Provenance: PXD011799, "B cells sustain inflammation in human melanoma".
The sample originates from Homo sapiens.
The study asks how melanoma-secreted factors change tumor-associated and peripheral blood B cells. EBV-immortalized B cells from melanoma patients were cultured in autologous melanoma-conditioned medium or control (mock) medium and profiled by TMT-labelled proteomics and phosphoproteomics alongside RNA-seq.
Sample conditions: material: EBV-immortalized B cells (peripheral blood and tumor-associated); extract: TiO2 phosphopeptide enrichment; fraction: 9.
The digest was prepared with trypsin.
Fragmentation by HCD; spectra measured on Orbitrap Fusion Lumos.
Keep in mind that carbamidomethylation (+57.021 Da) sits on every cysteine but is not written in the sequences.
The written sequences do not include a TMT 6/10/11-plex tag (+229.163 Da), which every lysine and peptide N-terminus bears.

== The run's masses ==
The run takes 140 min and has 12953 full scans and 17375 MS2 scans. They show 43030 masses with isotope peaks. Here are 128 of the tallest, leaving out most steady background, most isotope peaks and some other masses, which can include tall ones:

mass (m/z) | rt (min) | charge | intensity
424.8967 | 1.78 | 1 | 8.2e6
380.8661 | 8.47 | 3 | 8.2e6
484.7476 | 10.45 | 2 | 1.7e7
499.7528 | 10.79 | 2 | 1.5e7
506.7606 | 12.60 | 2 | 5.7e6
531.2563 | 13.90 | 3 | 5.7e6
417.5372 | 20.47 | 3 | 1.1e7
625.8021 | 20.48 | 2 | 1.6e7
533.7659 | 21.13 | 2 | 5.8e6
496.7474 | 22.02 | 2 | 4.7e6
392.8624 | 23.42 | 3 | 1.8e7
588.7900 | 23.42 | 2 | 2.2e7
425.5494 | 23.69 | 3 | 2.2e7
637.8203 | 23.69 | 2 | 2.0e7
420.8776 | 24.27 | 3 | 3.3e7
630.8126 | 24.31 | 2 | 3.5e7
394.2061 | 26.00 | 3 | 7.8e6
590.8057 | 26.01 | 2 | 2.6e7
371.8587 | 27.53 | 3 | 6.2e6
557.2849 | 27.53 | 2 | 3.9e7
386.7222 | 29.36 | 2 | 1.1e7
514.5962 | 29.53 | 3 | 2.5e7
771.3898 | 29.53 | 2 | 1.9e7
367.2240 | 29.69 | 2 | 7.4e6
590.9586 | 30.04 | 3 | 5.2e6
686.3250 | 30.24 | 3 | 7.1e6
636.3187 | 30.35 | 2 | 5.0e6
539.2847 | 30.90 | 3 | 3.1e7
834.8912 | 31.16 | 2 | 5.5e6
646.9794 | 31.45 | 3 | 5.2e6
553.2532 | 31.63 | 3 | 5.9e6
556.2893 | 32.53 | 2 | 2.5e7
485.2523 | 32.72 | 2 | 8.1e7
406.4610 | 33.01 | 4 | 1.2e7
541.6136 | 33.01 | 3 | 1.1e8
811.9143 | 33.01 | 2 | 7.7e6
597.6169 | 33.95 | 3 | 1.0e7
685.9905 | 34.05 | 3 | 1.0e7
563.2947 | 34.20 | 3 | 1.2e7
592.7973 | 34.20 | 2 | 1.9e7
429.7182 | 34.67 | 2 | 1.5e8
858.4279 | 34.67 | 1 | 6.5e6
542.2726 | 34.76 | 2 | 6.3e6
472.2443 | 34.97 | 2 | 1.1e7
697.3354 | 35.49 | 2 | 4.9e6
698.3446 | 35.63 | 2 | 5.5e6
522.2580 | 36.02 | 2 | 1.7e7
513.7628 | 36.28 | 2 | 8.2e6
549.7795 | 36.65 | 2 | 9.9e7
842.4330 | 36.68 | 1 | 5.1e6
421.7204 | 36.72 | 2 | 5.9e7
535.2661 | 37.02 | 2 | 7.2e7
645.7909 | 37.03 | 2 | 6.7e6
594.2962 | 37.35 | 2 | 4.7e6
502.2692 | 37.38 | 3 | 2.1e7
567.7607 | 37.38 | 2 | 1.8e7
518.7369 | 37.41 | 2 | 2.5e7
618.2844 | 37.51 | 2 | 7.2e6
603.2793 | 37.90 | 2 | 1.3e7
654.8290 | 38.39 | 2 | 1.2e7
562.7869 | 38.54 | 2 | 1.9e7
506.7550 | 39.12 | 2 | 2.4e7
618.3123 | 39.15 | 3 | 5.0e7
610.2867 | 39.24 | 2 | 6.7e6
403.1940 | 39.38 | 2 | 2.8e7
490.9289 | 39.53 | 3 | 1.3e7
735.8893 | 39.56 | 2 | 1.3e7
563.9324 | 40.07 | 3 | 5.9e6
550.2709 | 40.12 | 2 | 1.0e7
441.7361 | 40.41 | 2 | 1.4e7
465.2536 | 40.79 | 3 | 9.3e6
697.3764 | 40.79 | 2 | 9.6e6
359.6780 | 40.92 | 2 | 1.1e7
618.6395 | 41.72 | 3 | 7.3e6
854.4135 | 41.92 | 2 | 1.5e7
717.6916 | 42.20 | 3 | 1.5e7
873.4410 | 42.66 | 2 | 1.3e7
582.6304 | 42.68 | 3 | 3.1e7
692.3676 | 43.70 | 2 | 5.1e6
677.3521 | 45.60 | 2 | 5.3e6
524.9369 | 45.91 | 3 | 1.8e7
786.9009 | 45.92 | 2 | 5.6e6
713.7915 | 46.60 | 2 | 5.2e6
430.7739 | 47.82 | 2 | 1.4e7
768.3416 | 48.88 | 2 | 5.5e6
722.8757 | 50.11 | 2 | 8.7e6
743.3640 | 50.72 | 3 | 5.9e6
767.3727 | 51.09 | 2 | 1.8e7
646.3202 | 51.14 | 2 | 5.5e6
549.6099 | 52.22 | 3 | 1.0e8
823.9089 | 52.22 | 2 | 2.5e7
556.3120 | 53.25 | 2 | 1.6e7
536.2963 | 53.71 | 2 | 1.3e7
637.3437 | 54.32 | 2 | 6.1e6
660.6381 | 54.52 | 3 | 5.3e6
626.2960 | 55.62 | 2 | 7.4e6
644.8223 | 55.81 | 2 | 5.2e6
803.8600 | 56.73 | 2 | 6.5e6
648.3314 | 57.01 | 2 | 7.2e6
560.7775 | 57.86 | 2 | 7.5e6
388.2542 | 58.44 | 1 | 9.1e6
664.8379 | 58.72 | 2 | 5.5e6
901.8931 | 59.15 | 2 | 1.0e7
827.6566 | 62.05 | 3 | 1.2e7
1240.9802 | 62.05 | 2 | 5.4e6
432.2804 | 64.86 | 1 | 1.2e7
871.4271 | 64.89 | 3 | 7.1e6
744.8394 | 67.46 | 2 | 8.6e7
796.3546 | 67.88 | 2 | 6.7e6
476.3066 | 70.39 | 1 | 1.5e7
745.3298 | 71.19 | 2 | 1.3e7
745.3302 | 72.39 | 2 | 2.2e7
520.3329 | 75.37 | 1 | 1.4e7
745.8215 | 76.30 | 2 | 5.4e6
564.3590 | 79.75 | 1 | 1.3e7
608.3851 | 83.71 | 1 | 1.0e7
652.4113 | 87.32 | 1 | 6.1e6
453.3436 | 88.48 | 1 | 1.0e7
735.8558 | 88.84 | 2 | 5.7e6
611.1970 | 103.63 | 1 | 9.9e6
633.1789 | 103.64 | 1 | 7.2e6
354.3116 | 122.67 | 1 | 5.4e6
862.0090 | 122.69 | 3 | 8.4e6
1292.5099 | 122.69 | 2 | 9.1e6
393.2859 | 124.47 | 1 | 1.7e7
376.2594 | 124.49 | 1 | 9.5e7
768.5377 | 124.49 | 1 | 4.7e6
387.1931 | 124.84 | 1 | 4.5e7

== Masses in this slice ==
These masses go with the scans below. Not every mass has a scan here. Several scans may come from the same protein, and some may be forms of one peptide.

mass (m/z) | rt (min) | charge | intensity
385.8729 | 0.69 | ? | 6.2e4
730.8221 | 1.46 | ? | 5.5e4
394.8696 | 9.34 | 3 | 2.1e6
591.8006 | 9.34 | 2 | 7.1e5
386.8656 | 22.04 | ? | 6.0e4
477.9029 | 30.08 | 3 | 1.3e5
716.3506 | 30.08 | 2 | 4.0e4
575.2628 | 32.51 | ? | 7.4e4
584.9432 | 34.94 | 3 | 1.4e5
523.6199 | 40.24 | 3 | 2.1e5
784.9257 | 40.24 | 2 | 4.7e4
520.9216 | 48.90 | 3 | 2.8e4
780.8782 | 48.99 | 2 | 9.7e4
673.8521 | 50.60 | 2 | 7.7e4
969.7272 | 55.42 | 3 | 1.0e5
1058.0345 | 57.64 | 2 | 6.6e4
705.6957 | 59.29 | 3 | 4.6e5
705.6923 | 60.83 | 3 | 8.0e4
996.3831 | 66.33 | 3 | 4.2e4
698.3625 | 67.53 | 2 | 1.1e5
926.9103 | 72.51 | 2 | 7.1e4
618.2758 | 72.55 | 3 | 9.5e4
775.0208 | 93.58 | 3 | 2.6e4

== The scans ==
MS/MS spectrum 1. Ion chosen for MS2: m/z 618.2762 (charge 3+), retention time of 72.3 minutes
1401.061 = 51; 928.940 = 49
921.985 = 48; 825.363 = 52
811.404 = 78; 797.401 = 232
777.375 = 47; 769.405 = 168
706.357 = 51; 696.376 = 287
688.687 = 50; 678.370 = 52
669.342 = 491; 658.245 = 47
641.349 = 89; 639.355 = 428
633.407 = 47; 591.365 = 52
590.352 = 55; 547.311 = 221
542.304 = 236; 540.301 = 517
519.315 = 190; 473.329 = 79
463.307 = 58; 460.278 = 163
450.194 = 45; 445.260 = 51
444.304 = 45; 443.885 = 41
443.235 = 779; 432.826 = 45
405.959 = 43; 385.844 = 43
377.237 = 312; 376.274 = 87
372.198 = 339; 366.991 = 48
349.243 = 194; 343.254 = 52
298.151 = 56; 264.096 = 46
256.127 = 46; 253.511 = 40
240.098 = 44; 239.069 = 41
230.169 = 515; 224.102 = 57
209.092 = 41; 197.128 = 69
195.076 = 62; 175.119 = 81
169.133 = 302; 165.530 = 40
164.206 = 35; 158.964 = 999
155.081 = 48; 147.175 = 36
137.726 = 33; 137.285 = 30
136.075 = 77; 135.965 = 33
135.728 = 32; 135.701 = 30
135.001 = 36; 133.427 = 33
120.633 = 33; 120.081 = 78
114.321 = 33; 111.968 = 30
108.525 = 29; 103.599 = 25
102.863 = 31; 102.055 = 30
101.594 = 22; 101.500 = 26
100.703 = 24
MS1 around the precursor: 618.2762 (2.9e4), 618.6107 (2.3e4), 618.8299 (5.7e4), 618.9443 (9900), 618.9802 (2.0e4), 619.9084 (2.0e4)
Plausible peptides:
- FYEQM(+15.99)N(+0.98)GPVAGAS(+79.97)R: 0.90
Source protein: Elongation factor 1-delta (EEF1D, P29692)
Explained peaks: {"y1": 175.119, "b1": 377.237, "b2": 540.301, "b3": 669.342, "b4": 797.401, "y4-98": 372.198, "y5-98": 443.235, "y6-98": 542.304, "y7-98": 639.355, "y8-98": 696.376, "y9-98": 811.404, "a1": 349.243, "a3": 641.349, "a4": 769.405, "internal-GP": 155.081, "internal-PV-28": 169.133, "internal-PV": 197.128, "immonium E": 102.055, "immonium F": 120.081, "immonium Y": 136.075, "intact tag": 230.169}

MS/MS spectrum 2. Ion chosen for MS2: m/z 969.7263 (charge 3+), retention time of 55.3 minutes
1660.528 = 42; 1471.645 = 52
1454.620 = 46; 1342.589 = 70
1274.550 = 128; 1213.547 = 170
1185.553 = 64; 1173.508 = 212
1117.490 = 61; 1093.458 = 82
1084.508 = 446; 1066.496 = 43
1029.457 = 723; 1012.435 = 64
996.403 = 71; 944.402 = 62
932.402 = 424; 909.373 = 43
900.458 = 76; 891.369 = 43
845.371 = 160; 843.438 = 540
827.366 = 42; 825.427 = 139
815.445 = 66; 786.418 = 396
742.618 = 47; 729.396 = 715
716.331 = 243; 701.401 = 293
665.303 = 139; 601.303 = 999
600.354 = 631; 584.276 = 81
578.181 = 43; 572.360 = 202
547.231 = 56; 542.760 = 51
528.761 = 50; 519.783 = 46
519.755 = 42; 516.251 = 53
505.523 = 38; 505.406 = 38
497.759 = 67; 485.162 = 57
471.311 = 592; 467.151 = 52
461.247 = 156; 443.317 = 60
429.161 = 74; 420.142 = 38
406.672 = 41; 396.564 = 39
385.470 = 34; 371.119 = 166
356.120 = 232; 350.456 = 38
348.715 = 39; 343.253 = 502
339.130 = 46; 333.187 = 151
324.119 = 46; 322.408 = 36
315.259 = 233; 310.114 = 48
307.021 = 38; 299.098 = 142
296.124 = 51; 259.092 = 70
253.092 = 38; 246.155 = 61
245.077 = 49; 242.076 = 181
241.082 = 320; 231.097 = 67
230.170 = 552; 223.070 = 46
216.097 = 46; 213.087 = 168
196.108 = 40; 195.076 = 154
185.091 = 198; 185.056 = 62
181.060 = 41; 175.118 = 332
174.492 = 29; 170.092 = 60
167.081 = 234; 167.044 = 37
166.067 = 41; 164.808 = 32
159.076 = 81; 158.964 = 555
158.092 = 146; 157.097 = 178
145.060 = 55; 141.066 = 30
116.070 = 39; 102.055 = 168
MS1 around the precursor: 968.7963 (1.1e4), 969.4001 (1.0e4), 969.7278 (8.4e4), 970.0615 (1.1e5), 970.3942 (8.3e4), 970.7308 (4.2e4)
Plausible peptides:
- LQEEGGGS(+79.97)DEEETGSPSEDGM(+15.99)QSAR: 0.99
Source protein: Periodic tryptophan protein 1 homolog (PWP1, Q13610)
Explained peaks: {"y1": 175.118, "y2": 246.155, "y3": 333.187, "y4": 461.247, "y6": 665.303, "y8": 909.373, "y9": 996.403, "y10": 1093.458, "y10(2+)": 547.231, "b1": 343.253, "b2": 471.311, "b3": 600.354, "b4": 729.396, "b5": 786.418, "b6": 843.438, "b7": 900.458, "y1-17": 158.092, "y6-64": 601.303, "y7-64": 716.331, "y8-64": 845.371, "y9-64": 932.402, "y10-64": 1029.457, "y12-64": 1173.508, "y13-64": 1274.550, "b6-18": 825.427, "b9-98": 1084.508, "b10-98": 1213.547, "b11-98": 1342.589, "b12-98": 1471.645, "a1": 315.259, "a2": 443.317, "a3": 572.360, "a4": 701.401, "a6": 815.445, "internal-TG-18": 141.066, "internal-GS": 145.060, "internal-SP-28": 157.097, "internal-TG": 159.076, "internal-SP-18": 167.081, "internal-SP": 185.091, "internal-ET-18": 213.087, "internal-QS": 216.097, "internal-ET": 231.097, "internal-EE-18": 241.082, "internal-DE": 245.077, "internal-EE": 259.092, "internal-PSED": 429.161, "immonium E": 102.055, "intact tag": 230.170}

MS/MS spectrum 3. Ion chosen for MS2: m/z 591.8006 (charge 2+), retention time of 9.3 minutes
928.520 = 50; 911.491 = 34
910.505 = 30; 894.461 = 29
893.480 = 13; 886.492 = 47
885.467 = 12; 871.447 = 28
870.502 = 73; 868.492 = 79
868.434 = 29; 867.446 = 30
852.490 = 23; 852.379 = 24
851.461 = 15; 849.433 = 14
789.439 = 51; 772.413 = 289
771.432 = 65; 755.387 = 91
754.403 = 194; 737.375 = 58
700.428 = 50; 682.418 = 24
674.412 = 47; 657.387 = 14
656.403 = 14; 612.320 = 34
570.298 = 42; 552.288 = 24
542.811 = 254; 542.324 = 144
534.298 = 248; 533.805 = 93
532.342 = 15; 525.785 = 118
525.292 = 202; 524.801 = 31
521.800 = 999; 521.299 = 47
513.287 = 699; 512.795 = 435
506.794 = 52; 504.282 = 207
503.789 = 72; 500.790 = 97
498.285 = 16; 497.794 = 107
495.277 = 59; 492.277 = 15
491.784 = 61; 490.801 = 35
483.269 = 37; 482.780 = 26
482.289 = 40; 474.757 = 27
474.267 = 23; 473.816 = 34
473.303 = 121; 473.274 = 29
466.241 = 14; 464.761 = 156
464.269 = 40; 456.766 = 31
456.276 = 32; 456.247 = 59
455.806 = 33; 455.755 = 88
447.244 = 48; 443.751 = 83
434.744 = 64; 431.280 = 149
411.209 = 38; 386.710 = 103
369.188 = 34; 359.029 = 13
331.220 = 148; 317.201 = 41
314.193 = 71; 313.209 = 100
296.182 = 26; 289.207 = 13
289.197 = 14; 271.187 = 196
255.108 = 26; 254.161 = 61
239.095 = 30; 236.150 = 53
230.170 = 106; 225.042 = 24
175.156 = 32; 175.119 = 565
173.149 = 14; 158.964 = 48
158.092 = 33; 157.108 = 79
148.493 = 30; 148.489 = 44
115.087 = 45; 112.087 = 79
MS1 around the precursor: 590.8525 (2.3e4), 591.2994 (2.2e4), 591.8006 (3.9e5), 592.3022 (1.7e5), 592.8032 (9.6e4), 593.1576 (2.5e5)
Plausible peptides:
- SRS(+79.97)PDRR: 0.99
Source protein: RNA-binding protein 8A (RBM8A, Q9Y5S9)
Explained peaks: {"y1": 175.119, "y2": 331.220, "b1": 317.201, "b2": 473.303, "b5": 852.379, "y1-18": 157.108, "y1-17": 158.092, "y2-18": 313.209, "y2-17": 314.193, "y4-18": 525.292, "y5-98": 612.320, "b2-17": 456.276, "b3-98": 542.324, "b5-98": 754.403, "b6-98": 910.505, "b6-98(2+)": 455.755, "a1": 289.207, "p-98(2+)": 542.811, "internal-PDR": 369.188, "immonium R-17": 112.087, "intact tag": 230.170}

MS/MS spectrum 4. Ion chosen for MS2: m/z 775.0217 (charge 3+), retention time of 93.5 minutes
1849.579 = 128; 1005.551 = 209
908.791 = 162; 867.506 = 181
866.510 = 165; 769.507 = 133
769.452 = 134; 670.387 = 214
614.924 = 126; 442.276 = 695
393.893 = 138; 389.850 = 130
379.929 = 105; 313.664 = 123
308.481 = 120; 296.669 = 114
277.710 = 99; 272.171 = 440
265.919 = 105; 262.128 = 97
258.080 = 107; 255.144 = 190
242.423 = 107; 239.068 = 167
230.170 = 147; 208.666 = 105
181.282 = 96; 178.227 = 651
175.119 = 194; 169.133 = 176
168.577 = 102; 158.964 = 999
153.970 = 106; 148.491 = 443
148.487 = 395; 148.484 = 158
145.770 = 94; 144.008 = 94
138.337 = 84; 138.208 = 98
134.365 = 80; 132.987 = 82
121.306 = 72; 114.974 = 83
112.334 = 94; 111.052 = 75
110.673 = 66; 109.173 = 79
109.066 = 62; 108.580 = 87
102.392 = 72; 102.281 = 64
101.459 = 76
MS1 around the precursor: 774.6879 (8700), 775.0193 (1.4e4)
Plausible peptides: no reliable match

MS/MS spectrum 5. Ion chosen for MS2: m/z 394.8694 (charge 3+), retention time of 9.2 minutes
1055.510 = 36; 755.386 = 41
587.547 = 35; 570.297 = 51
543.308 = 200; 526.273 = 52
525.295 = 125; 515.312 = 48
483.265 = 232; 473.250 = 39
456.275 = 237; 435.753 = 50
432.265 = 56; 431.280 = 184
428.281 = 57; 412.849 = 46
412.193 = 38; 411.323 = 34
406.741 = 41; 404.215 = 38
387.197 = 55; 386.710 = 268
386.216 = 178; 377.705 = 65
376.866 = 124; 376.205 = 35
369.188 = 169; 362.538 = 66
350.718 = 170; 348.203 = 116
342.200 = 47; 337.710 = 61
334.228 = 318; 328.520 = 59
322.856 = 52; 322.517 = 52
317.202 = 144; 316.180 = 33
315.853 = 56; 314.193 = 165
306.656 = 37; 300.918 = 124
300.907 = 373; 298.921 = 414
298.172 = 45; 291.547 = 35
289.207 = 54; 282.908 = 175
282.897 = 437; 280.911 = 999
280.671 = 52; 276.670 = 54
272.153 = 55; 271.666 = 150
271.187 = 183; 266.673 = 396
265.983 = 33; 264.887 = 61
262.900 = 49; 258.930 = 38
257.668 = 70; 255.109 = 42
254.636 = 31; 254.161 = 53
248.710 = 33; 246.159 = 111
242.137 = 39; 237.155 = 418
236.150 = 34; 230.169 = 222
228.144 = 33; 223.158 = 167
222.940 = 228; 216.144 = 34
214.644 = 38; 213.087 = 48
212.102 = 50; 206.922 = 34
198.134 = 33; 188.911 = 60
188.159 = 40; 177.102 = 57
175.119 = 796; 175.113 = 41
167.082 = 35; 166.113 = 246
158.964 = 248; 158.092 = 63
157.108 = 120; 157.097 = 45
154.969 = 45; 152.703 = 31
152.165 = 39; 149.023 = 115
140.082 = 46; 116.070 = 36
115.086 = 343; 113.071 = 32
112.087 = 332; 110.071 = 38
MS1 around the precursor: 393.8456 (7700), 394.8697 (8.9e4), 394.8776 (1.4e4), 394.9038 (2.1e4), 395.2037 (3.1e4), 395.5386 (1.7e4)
Plausible peptides:
- SRS(+79.97)PDRR: 0.99
Source protein: RNA-binding protein 8A (RBM8A, Q9Y5S9)
Explained peaks: {"y1": 175.119, "y2(2+)": 166.113, "y4(2+)": 272.153, "b1": 317.202, "b2(2+)": 237.155, "y1-18": 157.108, "y1-17": 158.092, "y2-17": 314.193, "y4-17": 526.273, "b2-17": 456.275, "b3-98(2+)": 271.666, "b5-98(2+)": 377.705, "a1": 289.207, "internal-PDR": 369.188, "immonium R-17": 112.087, "intact tag": 230.169}

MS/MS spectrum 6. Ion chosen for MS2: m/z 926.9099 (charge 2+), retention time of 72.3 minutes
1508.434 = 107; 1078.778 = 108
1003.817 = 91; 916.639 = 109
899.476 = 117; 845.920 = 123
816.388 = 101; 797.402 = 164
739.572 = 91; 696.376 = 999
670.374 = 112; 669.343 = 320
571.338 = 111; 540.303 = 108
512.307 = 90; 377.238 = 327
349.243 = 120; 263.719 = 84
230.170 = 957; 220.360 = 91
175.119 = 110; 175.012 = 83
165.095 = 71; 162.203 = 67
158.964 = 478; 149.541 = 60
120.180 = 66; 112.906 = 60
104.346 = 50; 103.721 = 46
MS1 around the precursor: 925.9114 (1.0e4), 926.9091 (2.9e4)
Same neutral mass as scan 1, at another charge and at about the same time. The peaks in common include that scan's b1, b2, b3, b4 and y1.
Plausible peptides:
- FYEQM(+15.99)N(+0.98)GPVAGAS(+79.97)R: 0.80
- FYEQM(+15.99)NGPVAGAS(+79.97)R at M+1: 0.05
- something unlisted: 0.15
Source protein: Elongation factor 1-delta (EEF1D, P29692)
Explained peaks (top candidate): {"y1": 175.119, "b1": 377.238, "b2": 540.303, "b3": 669.343, "b4": 797.402, "y8-98": 696.376, "a1": 349.243, "a2": 512.307, "intact tag": 230.170}

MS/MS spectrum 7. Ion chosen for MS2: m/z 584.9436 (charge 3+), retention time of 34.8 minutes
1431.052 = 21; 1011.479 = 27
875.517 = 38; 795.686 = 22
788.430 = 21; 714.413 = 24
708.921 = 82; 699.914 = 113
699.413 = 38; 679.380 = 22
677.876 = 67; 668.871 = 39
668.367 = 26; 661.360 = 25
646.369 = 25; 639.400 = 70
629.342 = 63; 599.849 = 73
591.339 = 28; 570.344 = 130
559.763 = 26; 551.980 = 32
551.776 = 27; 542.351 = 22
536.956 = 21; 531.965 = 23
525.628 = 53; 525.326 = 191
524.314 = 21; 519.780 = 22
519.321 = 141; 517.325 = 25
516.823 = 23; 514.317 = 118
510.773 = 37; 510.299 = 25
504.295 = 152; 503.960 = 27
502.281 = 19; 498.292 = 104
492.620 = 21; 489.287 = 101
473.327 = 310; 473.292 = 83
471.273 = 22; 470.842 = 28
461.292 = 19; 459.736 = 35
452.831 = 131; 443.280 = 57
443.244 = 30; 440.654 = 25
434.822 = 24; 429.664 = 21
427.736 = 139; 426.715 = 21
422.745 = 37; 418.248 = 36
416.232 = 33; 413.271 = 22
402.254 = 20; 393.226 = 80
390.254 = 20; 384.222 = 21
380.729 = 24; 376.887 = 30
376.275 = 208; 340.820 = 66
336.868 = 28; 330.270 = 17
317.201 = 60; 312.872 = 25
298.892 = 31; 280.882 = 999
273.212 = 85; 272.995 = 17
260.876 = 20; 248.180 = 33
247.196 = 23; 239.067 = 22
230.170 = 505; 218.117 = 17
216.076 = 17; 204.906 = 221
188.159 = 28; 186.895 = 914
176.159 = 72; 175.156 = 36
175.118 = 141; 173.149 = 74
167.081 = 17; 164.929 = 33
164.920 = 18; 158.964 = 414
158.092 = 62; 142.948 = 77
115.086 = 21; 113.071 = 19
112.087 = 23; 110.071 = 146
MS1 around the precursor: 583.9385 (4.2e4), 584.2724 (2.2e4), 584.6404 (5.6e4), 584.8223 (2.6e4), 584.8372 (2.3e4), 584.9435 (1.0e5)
Plausible peptides:
- STAM(+15.99)GRS(+79.97)PS(+79.97)PK: 0.90
Source protein: Gamma-interferon-inducible protein 16 (IFI16, Q16666)
Explained peaks: {"y1": 376.275, "y2": 473.327, "b1": 317.201, "b2": 418.248, "b3": 489.287, "y3-98": 542.351, "y4-98": 639.400, "b3-18": 471.273, "b5-64": 629.342, "b7-98(2+)": 459.736, "a2": 390.254, "a3": 461.292, "immonium R-17": 112.087, "intact tag": 230.170}

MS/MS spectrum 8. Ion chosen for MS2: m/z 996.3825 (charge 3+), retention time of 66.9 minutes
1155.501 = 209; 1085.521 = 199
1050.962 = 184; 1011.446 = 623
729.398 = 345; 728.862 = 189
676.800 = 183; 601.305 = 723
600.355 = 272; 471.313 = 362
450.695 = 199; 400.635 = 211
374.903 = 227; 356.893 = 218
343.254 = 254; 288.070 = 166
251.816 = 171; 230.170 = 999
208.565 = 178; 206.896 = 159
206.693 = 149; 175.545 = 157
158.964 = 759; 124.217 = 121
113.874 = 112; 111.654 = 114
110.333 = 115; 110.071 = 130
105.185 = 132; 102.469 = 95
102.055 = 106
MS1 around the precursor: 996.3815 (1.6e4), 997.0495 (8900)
Plausible peptides:
- LQEEGGGSDEEETGS(+79.97)PSEDGM(+15.99)QS(+79.97)AR: 0.15
- LQEEGGGS(+79.97)DEEETGSPSEDGM(+15.99)QS(+79.97)AR: 0.10
- LQEEGGGS(+79.97)DEEETGS(+79.97)PSEDGM(+15.99)QSAR: 0.10
- LQEEGGGSDEEETGS(+79.97)PS(+79.97)EDGM(+15.99)QSAR: 0.05
- something unlisted: 0.60
Source protein: Periodic tryptophan protein 1 homolog (PWP1, Q13610), if the peptide is right
Explained peaks (top candidate): {"b1": 343.254, "b2": 471.313, "b3": 600.355, "b4": 729.398, "immonium E": 102.055, "intact tag": 230.170}

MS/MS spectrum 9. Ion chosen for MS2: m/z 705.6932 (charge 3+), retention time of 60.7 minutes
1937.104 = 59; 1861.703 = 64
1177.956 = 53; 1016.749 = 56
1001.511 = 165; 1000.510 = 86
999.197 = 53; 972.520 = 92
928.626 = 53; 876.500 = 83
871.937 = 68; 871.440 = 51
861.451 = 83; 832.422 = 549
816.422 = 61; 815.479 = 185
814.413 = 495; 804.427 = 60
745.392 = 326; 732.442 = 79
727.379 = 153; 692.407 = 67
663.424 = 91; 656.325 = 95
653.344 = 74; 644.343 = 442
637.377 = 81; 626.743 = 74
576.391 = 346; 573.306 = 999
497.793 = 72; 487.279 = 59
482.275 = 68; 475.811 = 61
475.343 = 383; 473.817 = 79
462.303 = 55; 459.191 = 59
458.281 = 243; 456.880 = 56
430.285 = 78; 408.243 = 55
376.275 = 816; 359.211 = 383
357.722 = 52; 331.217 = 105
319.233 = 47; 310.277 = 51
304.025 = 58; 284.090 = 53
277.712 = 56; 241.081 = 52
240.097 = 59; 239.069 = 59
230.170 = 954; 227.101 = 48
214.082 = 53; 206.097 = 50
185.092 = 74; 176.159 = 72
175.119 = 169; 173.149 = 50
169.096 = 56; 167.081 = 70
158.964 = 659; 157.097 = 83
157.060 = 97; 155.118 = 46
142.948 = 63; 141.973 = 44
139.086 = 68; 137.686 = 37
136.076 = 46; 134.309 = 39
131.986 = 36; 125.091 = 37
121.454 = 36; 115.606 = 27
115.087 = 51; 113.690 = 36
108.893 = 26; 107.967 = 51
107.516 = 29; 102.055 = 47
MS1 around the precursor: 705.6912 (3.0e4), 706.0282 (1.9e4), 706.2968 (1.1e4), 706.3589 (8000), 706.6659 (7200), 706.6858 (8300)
Plausible peptides:
- EVDATSPAPSTS(+79.97)STVK: 0.65
- EVDATSPAPS(+79.97)TSSTVK: 0.15
- EVDATSPAPST(+79.97)SSTVK: 0.15
Source protein: Gamma-interferon-inducible protein 16 (IFI16, Q16666)
Explained peaks (top candidate): {"y1": 376.275, "y2": 475.343, "y3": 576.391, "y4": 663.424, "b1": 359.211, "b2": 458.281, "b3": 573.306, "b4": 644.343, "b5": 745.392, "b6": 832.422, "b8": 1000.510, "y5-98": 732.442, "b5-18": 727.379, "b6-18": 814.413, "a1": 331.217, "a2": 430.285, "a6": 804.427, "a8": 972.520, "internal-SP-28": 157.097, "internal-SP-18": 167.081, "internal-PA": 169.096, "internal-SP": 185.092, "immonium E": 102.055, "intact tag": 230.170}

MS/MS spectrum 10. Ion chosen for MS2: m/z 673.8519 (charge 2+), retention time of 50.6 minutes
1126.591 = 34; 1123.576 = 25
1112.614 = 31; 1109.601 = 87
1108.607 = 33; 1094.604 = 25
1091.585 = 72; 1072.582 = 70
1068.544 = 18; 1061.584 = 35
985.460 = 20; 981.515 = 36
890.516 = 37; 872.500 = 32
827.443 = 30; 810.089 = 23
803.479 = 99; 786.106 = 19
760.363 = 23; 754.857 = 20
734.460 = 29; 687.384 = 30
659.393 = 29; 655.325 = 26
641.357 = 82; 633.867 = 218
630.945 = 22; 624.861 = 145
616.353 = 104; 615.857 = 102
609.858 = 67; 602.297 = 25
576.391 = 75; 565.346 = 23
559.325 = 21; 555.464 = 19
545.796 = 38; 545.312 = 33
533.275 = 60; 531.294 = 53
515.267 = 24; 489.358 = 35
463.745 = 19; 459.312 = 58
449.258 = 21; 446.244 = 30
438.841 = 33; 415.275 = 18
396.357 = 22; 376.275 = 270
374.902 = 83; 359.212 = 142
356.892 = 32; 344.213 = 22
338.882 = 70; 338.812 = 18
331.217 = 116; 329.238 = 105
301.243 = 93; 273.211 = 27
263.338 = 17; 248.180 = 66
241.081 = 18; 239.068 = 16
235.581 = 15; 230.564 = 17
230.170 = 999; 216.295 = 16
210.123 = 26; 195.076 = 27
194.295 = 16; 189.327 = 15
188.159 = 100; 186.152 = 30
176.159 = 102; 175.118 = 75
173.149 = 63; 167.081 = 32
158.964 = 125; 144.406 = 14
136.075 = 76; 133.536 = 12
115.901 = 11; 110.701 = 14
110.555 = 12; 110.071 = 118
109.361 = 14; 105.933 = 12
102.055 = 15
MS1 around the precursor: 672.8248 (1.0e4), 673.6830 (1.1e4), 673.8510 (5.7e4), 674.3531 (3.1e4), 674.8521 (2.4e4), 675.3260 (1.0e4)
Plausible peptides:
- ESSS(+79.97)ASLK: 0.60
- ESS(+79.97)SASLK: 0.40
Source protein: 5'-3' exoribonuclease 1 (XRN1, Q8IZH2)
Explained peaks (top candidate): {"y1": 376.275, "y2": 489.358, "y3": 576.391, "b1": 359.212, "b2": 446.244, "b3": 533.275, "y6-98": 803.479, "y7-98": 890.516, "b3-18": 515.267, "b4-98": 602.297, "b6-98": 760.363, "a1": 331.217, "p-98(2+)": 624.861, "immonium E": 102.055, "intact tag": 230.170}

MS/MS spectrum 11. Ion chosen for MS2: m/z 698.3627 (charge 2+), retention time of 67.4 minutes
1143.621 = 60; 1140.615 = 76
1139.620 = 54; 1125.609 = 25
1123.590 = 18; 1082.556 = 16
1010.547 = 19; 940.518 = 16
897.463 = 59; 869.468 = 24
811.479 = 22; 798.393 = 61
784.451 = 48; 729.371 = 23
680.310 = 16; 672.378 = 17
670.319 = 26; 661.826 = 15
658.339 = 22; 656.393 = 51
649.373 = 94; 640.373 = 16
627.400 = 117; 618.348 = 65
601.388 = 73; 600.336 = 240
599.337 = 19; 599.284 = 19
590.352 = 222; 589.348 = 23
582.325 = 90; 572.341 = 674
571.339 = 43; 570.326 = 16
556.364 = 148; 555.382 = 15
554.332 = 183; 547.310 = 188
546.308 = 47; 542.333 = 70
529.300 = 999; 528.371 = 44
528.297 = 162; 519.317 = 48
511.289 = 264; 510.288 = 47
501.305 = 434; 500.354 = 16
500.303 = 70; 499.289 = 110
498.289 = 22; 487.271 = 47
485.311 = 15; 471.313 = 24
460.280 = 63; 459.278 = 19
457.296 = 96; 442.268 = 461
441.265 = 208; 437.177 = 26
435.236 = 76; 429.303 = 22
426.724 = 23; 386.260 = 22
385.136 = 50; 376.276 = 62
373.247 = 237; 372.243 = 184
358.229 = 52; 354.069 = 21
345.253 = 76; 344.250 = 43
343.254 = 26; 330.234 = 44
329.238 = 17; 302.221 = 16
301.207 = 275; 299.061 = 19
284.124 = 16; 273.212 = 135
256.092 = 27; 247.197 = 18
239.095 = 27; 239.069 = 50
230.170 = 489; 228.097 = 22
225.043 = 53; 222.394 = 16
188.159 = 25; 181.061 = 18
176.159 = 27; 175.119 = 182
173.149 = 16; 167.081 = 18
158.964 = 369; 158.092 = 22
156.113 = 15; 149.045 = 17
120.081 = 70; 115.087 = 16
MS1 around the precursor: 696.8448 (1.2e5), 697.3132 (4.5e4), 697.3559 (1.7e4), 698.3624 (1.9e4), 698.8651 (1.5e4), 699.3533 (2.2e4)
Plausible peptides:
- QENGAS(+79.97)VILR: 0.90
Source protein: Elongation factor 1-delta (EEF1D, P29692)
Explained peaks: {"y1": 175.119, "y4": 500.354, "b1": 358.229, "b2": 487.271, "b4": 658.339, "b5": 729.371, "y1-17": 158.092, "y8-98": 811.479, "y9-98": 940.518, "b6-98": 798.393, "b7-98": 897.463, "b8-98": 1010.547, "a1": 330.234, "a2": 459.278, "p-98(2+)": 649.373, "intact tag": 230.170}

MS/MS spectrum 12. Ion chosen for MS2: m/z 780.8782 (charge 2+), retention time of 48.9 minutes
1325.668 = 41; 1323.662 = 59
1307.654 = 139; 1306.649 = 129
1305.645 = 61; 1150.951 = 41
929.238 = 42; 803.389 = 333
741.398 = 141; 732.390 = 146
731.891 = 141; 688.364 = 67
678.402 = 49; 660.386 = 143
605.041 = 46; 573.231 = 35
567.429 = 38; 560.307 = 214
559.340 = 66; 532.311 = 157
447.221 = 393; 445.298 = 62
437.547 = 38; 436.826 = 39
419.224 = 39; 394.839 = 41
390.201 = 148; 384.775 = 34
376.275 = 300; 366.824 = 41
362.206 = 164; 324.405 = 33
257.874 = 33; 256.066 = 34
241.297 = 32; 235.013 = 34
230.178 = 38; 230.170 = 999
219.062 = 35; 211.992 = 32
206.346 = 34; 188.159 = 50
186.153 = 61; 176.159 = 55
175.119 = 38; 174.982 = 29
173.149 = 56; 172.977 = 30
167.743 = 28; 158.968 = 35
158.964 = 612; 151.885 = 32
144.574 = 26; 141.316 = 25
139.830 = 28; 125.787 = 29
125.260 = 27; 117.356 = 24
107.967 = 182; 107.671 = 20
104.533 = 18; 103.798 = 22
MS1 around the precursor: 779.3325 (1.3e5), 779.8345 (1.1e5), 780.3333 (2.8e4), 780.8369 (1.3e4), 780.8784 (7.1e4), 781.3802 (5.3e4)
Plausible peptides:
- CGIQDTNS(+79.97)K: 0.98
Source protein: Programmed cell death 1 ligand 1 (CD274, Q9NZQ7)
Explained peaks: {"y1": 376.275, "b1": 390.201, "b2": 447.221, "b3": 560.307, "b4": 688.364, "b5": 803.389, "y2-98": 445.298, "y3-98": 559.340, "y4-98": 660.386, "a1": 362.206, "a2": 419.224, "a3": 532.311, "p-98(2+)": 731.891, "intact tag": 230.170, "p-98(2+)+i": 732.390}

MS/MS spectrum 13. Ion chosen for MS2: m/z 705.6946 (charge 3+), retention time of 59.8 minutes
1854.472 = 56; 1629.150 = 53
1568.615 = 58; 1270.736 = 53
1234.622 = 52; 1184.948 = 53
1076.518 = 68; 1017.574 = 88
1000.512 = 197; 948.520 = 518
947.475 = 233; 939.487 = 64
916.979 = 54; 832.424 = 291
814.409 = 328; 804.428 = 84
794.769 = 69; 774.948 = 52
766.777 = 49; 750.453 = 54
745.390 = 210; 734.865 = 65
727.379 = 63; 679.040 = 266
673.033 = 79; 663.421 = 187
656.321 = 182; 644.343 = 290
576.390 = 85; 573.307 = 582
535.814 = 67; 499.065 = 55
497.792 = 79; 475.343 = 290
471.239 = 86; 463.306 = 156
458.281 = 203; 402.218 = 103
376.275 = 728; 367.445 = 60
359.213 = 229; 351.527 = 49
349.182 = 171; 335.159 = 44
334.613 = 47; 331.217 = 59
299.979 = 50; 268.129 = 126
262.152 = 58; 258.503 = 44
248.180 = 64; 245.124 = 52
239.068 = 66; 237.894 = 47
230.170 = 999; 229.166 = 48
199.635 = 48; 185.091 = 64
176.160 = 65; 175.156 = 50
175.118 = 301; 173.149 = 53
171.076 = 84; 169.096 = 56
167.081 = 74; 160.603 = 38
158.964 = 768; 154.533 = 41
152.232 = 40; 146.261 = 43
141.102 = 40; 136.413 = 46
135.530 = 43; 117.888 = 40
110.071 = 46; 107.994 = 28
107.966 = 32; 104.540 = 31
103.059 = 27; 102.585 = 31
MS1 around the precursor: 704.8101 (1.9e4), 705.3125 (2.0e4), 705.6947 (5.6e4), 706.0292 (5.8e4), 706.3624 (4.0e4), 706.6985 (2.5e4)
Plausible peptides:
- EVDATSPAPS(+79.97)TSSTVK: 0.55
- EVDATSPAPST(+79.97)SSTVK: 0.40
Source protein: Gamma-interferon-inducible protein 16 (IFI16, Q16666)
Explained peaks (top candidate): {"y1": 376.275, "y2": 475.343, "y3": 576.390, "y4": 663.421, "y5": 750.453, "b1": 359.213, "b2": 458.281, "b3": 573.307, "b4": 644.343, "b5": 745.390, "b6": 832.424, "b8": 1000.512, "y8-98": 1017.574, "b5-18": 727.379, "b6-18": 814.409, "a1": 331.217, "a6": 804.428, "p-98(3+)": 673.033, "intact tag": 230.170}

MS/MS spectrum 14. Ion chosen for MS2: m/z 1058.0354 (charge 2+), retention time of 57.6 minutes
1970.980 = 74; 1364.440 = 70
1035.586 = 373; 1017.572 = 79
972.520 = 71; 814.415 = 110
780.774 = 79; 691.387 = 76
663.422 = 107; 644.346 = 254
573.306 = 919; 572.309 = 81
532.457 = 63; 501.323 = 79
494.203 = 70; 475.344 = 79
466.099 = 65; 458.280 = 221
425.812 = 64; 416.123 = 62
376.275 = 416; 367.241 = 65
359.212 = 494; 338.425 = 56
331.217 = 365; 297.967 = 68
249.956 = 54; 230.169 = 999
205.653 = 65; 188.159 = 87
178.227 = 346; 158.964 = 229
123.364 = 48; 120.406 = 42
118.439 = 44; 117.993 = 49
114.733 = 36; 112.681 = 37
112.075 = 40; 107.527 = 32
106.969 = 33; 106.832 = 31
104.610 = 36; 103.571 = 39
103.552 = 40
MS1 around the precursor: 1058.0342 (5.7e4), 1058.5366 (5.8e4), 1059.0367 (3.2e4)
Plausible peptides:
- EVDATS(+79.97)PAPSTSSTVK: 0.55
- EVDAT(+79.97)SPAPSTSSTVK: 0.40
Source protein: Gamma-interferon-inducible protein 16 (IFI16, Q16666)
Explained peaks (top candidate): {"y1": 376.275, "y2": 475.344, "y4": 663.422, "y8": 1035.586, "b1": 359.212, "b2": 458.280, "b3": 573.306, "b4": 644.346, "y8-18": 1017.572, "b6-98": 814.415, "a1": 331.217, "intact tag": 230.169}

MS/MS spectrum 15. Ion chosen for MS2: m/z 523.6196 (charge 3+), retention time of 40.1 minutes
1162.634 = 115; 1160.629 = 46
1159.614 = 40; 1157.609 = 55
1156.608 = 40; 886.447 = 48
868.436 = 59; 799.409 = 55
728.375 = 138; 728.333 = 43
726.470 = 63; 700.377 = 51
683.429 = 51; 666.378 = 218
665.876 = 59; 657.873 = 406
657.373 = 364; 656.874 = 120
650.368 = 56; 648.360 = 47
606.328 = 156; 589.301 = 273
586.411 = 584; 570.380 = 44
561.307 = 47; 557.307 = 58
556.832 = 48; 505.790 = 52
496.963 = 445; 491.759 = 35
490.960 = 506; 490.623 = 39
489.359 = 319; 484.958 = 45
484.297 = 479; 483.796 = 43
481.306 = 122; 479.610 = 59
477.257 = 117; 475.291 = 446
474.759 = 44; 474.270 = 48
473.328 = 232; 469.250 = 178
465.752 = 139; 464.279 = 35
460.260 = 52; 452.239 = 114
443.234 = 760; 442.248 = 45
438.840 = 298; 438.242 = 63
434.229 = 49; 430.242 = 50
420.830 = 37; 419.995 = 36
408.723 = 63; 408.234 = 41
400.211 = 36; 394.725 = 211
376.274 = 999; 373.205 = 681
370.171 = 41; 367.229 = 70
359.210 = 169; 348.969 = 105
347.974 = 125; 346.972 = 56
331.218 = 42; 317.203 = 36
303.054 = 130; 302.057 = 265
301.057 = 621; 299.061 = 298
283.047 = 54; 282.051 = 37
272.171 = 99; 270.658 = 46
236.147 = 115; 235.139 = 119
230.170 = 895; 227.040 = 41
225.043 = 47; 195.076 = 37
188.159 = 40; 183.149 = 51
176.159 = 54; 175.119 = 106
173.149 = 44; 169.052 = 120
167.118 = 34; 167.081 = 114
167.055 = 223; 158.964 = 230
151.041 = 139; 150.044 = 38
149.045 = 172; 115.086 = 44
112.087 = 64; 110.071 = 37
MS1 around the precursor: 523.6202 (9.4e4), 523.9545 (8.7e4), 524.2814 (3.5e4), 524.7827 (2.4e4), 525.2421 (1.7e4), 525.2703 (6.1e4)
Plausible peptides:
- ETERAS(+79.97)PIK: 0.99
Source protein: Microtubule-associated protein 4 (MAP4, P27816)
Explained peaks: {"y1": 376.274, "y2": 489.359, "y3": 586.411, "b1": 359.210, "b2": 460.260, "b3": 589.301, "b4(2+)": 373.205, "b5(2+)": 408.723, "y5-98": 726.470, "y8-98(2+)": 556.832, "b2-18": 442.248, "b4-17": 728.375, "b5-17": 799.409, "b5-17(2+)": 400.211, "b6-98(2+)": 443.234, "b7-98(2+)": 491.759, "a1": 331.218, "a3": 561.307, "p-98(3+)": 490.960, "immonium R-17": 112.087, "intact tag": 230.170}

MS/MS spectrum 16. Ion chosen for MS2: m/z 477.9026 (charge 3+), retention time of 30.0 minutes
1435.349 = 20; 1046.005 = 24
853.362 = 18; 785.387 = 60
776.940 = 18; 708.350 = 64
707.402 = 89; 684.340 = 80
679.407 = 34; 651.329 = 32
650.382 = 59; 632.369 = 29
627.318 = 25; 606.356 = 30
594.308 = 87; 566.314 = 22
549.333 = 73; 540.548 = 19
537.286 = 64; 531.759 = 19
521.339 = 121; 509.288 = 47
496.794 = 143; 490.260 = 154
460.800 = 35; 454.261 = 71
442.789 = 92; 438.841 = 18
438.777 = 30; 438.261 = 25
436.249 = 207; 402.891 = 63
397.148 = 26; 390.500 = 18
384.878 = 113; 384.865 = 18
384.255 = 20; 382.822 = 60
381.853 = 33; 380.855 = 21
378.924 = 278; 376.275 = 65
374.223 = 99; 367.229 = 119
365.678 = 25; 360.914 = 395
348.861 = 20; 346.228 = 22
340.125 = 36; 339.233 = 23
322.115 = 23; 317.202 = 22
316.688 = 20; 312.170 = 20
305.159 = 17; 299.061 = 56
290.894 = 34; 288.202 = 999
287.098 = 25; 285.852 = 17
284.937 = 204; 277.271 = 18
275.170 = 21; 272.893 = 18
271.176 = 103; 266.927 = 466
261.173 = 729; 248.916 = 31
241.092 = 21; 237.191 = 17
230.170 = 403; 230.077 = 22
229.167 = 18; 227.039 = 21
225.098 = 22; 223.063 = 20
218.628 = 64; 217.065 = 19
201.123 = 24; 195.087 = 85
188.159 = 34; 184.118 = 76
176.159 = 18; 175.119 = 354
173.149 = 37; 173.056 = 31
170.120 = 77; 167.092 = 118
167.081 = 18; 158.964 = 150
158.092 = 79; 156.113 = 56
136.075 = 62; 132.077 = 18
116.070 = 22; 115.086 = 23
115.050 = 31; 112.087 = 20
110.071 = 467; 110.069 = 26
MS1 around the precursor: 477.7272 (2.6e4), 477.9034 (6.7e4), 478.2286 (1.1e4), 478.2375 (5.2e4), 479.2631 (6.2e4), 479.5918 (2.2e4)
Plausible peptides:
- HS(+79.97)LTGHSDIR: 0.99
Source protein: Serine/threonine-protein kinase SIK3 (SIK3, Q9Y2K2)
Explained peaks: {"y1": 175.119, "y2": 288.202, "y4": 490.260, "y5": 627.318, "y6": 684.340, "y7": 785.387, "b1": 367.229, "b1(2+)": 184.118, "y1-17": 158.092, "y2-17": 271.176, "y5-18(2+)": 305.159, "b2-98": 436.249, "b2-98(2+)": 218.628, "b3-98": 549.333, "b3-98(2+)": 275.170, "b4-98": 650.382, "b4-18(2+)": 365.678, "b5-98": 707.402, "a1": 339.233, "internal-HSD-18": 322.115, "internal-HSD": 340.125, "internal-GHSD": 397.148, "immonium H": 110.071, "immonium R-17": 112.087, "intact tag": 230.170}

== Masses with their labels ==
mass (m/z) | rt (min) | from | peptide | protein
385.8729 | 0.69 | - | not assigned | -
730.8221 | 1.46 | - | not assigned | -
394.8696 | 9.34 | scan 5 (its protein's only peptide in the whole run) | SRS(+79.97)PDRR | RBM8A (rests on one peptide)
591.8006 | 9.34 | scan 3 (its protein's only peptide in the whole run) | SRS(+79.97)PDRR | RBM8A (rests on one peptide)
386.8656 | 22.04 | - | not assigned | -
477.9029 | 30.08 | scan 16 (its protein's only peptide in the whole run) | HS(+79.97)LTGHSDIR | SIK3 (rests on one peptide)
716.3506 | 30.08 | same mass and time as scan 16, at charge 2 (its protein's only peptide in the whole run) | HS(+79.97)LTGHSDIR | SIK3 (rests on one peptide)
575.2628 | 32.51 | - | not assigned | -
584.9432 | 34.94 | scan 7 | STAM(+15.99)GRS(+79.97)PS(+79.97)PK | IFI16
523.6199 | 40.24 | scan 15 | ETERAS(+79.97)PIK | MAP4
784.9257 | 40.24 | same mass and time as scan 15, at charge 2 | ETERAS(+79.97)PIK | MAP4
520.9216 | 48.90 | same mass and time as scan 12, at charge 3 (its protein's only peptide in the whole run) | CGIQDTNS(+79.97)K | CD274 (rests on one peptide)
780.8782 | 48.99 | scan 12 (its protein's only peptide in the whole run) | CGIQDTNS(+79.97)K | CD274 (rests on one peptide)
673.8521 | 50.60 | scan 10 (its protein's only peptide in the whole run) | ESSS(+79.97)ASLK (site uncertain) | XRN1 (rests on one peptide)
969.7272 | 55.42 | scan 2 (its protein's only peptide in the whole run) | LQEEGGGS(+79.97)DEEETGSPSEDGM(+15.99)QSAR | PWP1 (rests on one peptide)
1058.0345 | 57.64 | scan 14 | EVDATS(+79.97)PAPSTSSTVK (site uncertain) | IFI16
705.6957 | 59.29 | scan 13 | EVDATSPAPS(+79.97)TSSTVK (site uncertain) | IFI16
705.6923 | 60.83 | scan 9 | EVDATSPAPSTS(+79.97)STVK (site uncertain) | IFI16
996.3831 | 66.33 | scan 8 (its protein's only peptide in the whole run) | LQEEGGGSDEEETGS(+79.97)PSEDGM(+15.99)QS(+79.97)AR (only a guess) | PWP1, if the peptide is right (rests on one peptide)
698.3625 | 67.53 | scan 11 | QENGAS(+79.97)VILR | EEF1D
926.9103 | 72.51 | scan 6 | FYEQM(+15.99)N(+0.98)GPVAGAS(+79.97)R (uncertain) | EEF1D
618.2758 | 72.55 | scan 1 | FYEQM(+15.99)N(+0.98)GPVAGAS(+79.97)R | EEF1D
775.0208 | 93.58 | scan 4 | not assigned | -

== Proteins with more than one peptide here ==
- Scans 1, 6 and 11: 2 peptides of Elongation factor 1-delta (EEF1D, P29692). These scans cover residues 25-48 of its 281 residues.
- Scans 7, 9, 13 and 14: 2 peptides of Gamma-interferon-inducible protein 16 (IFI16, Q16666). These scans cover residues 101-116 and 160-170 of its 785 residues.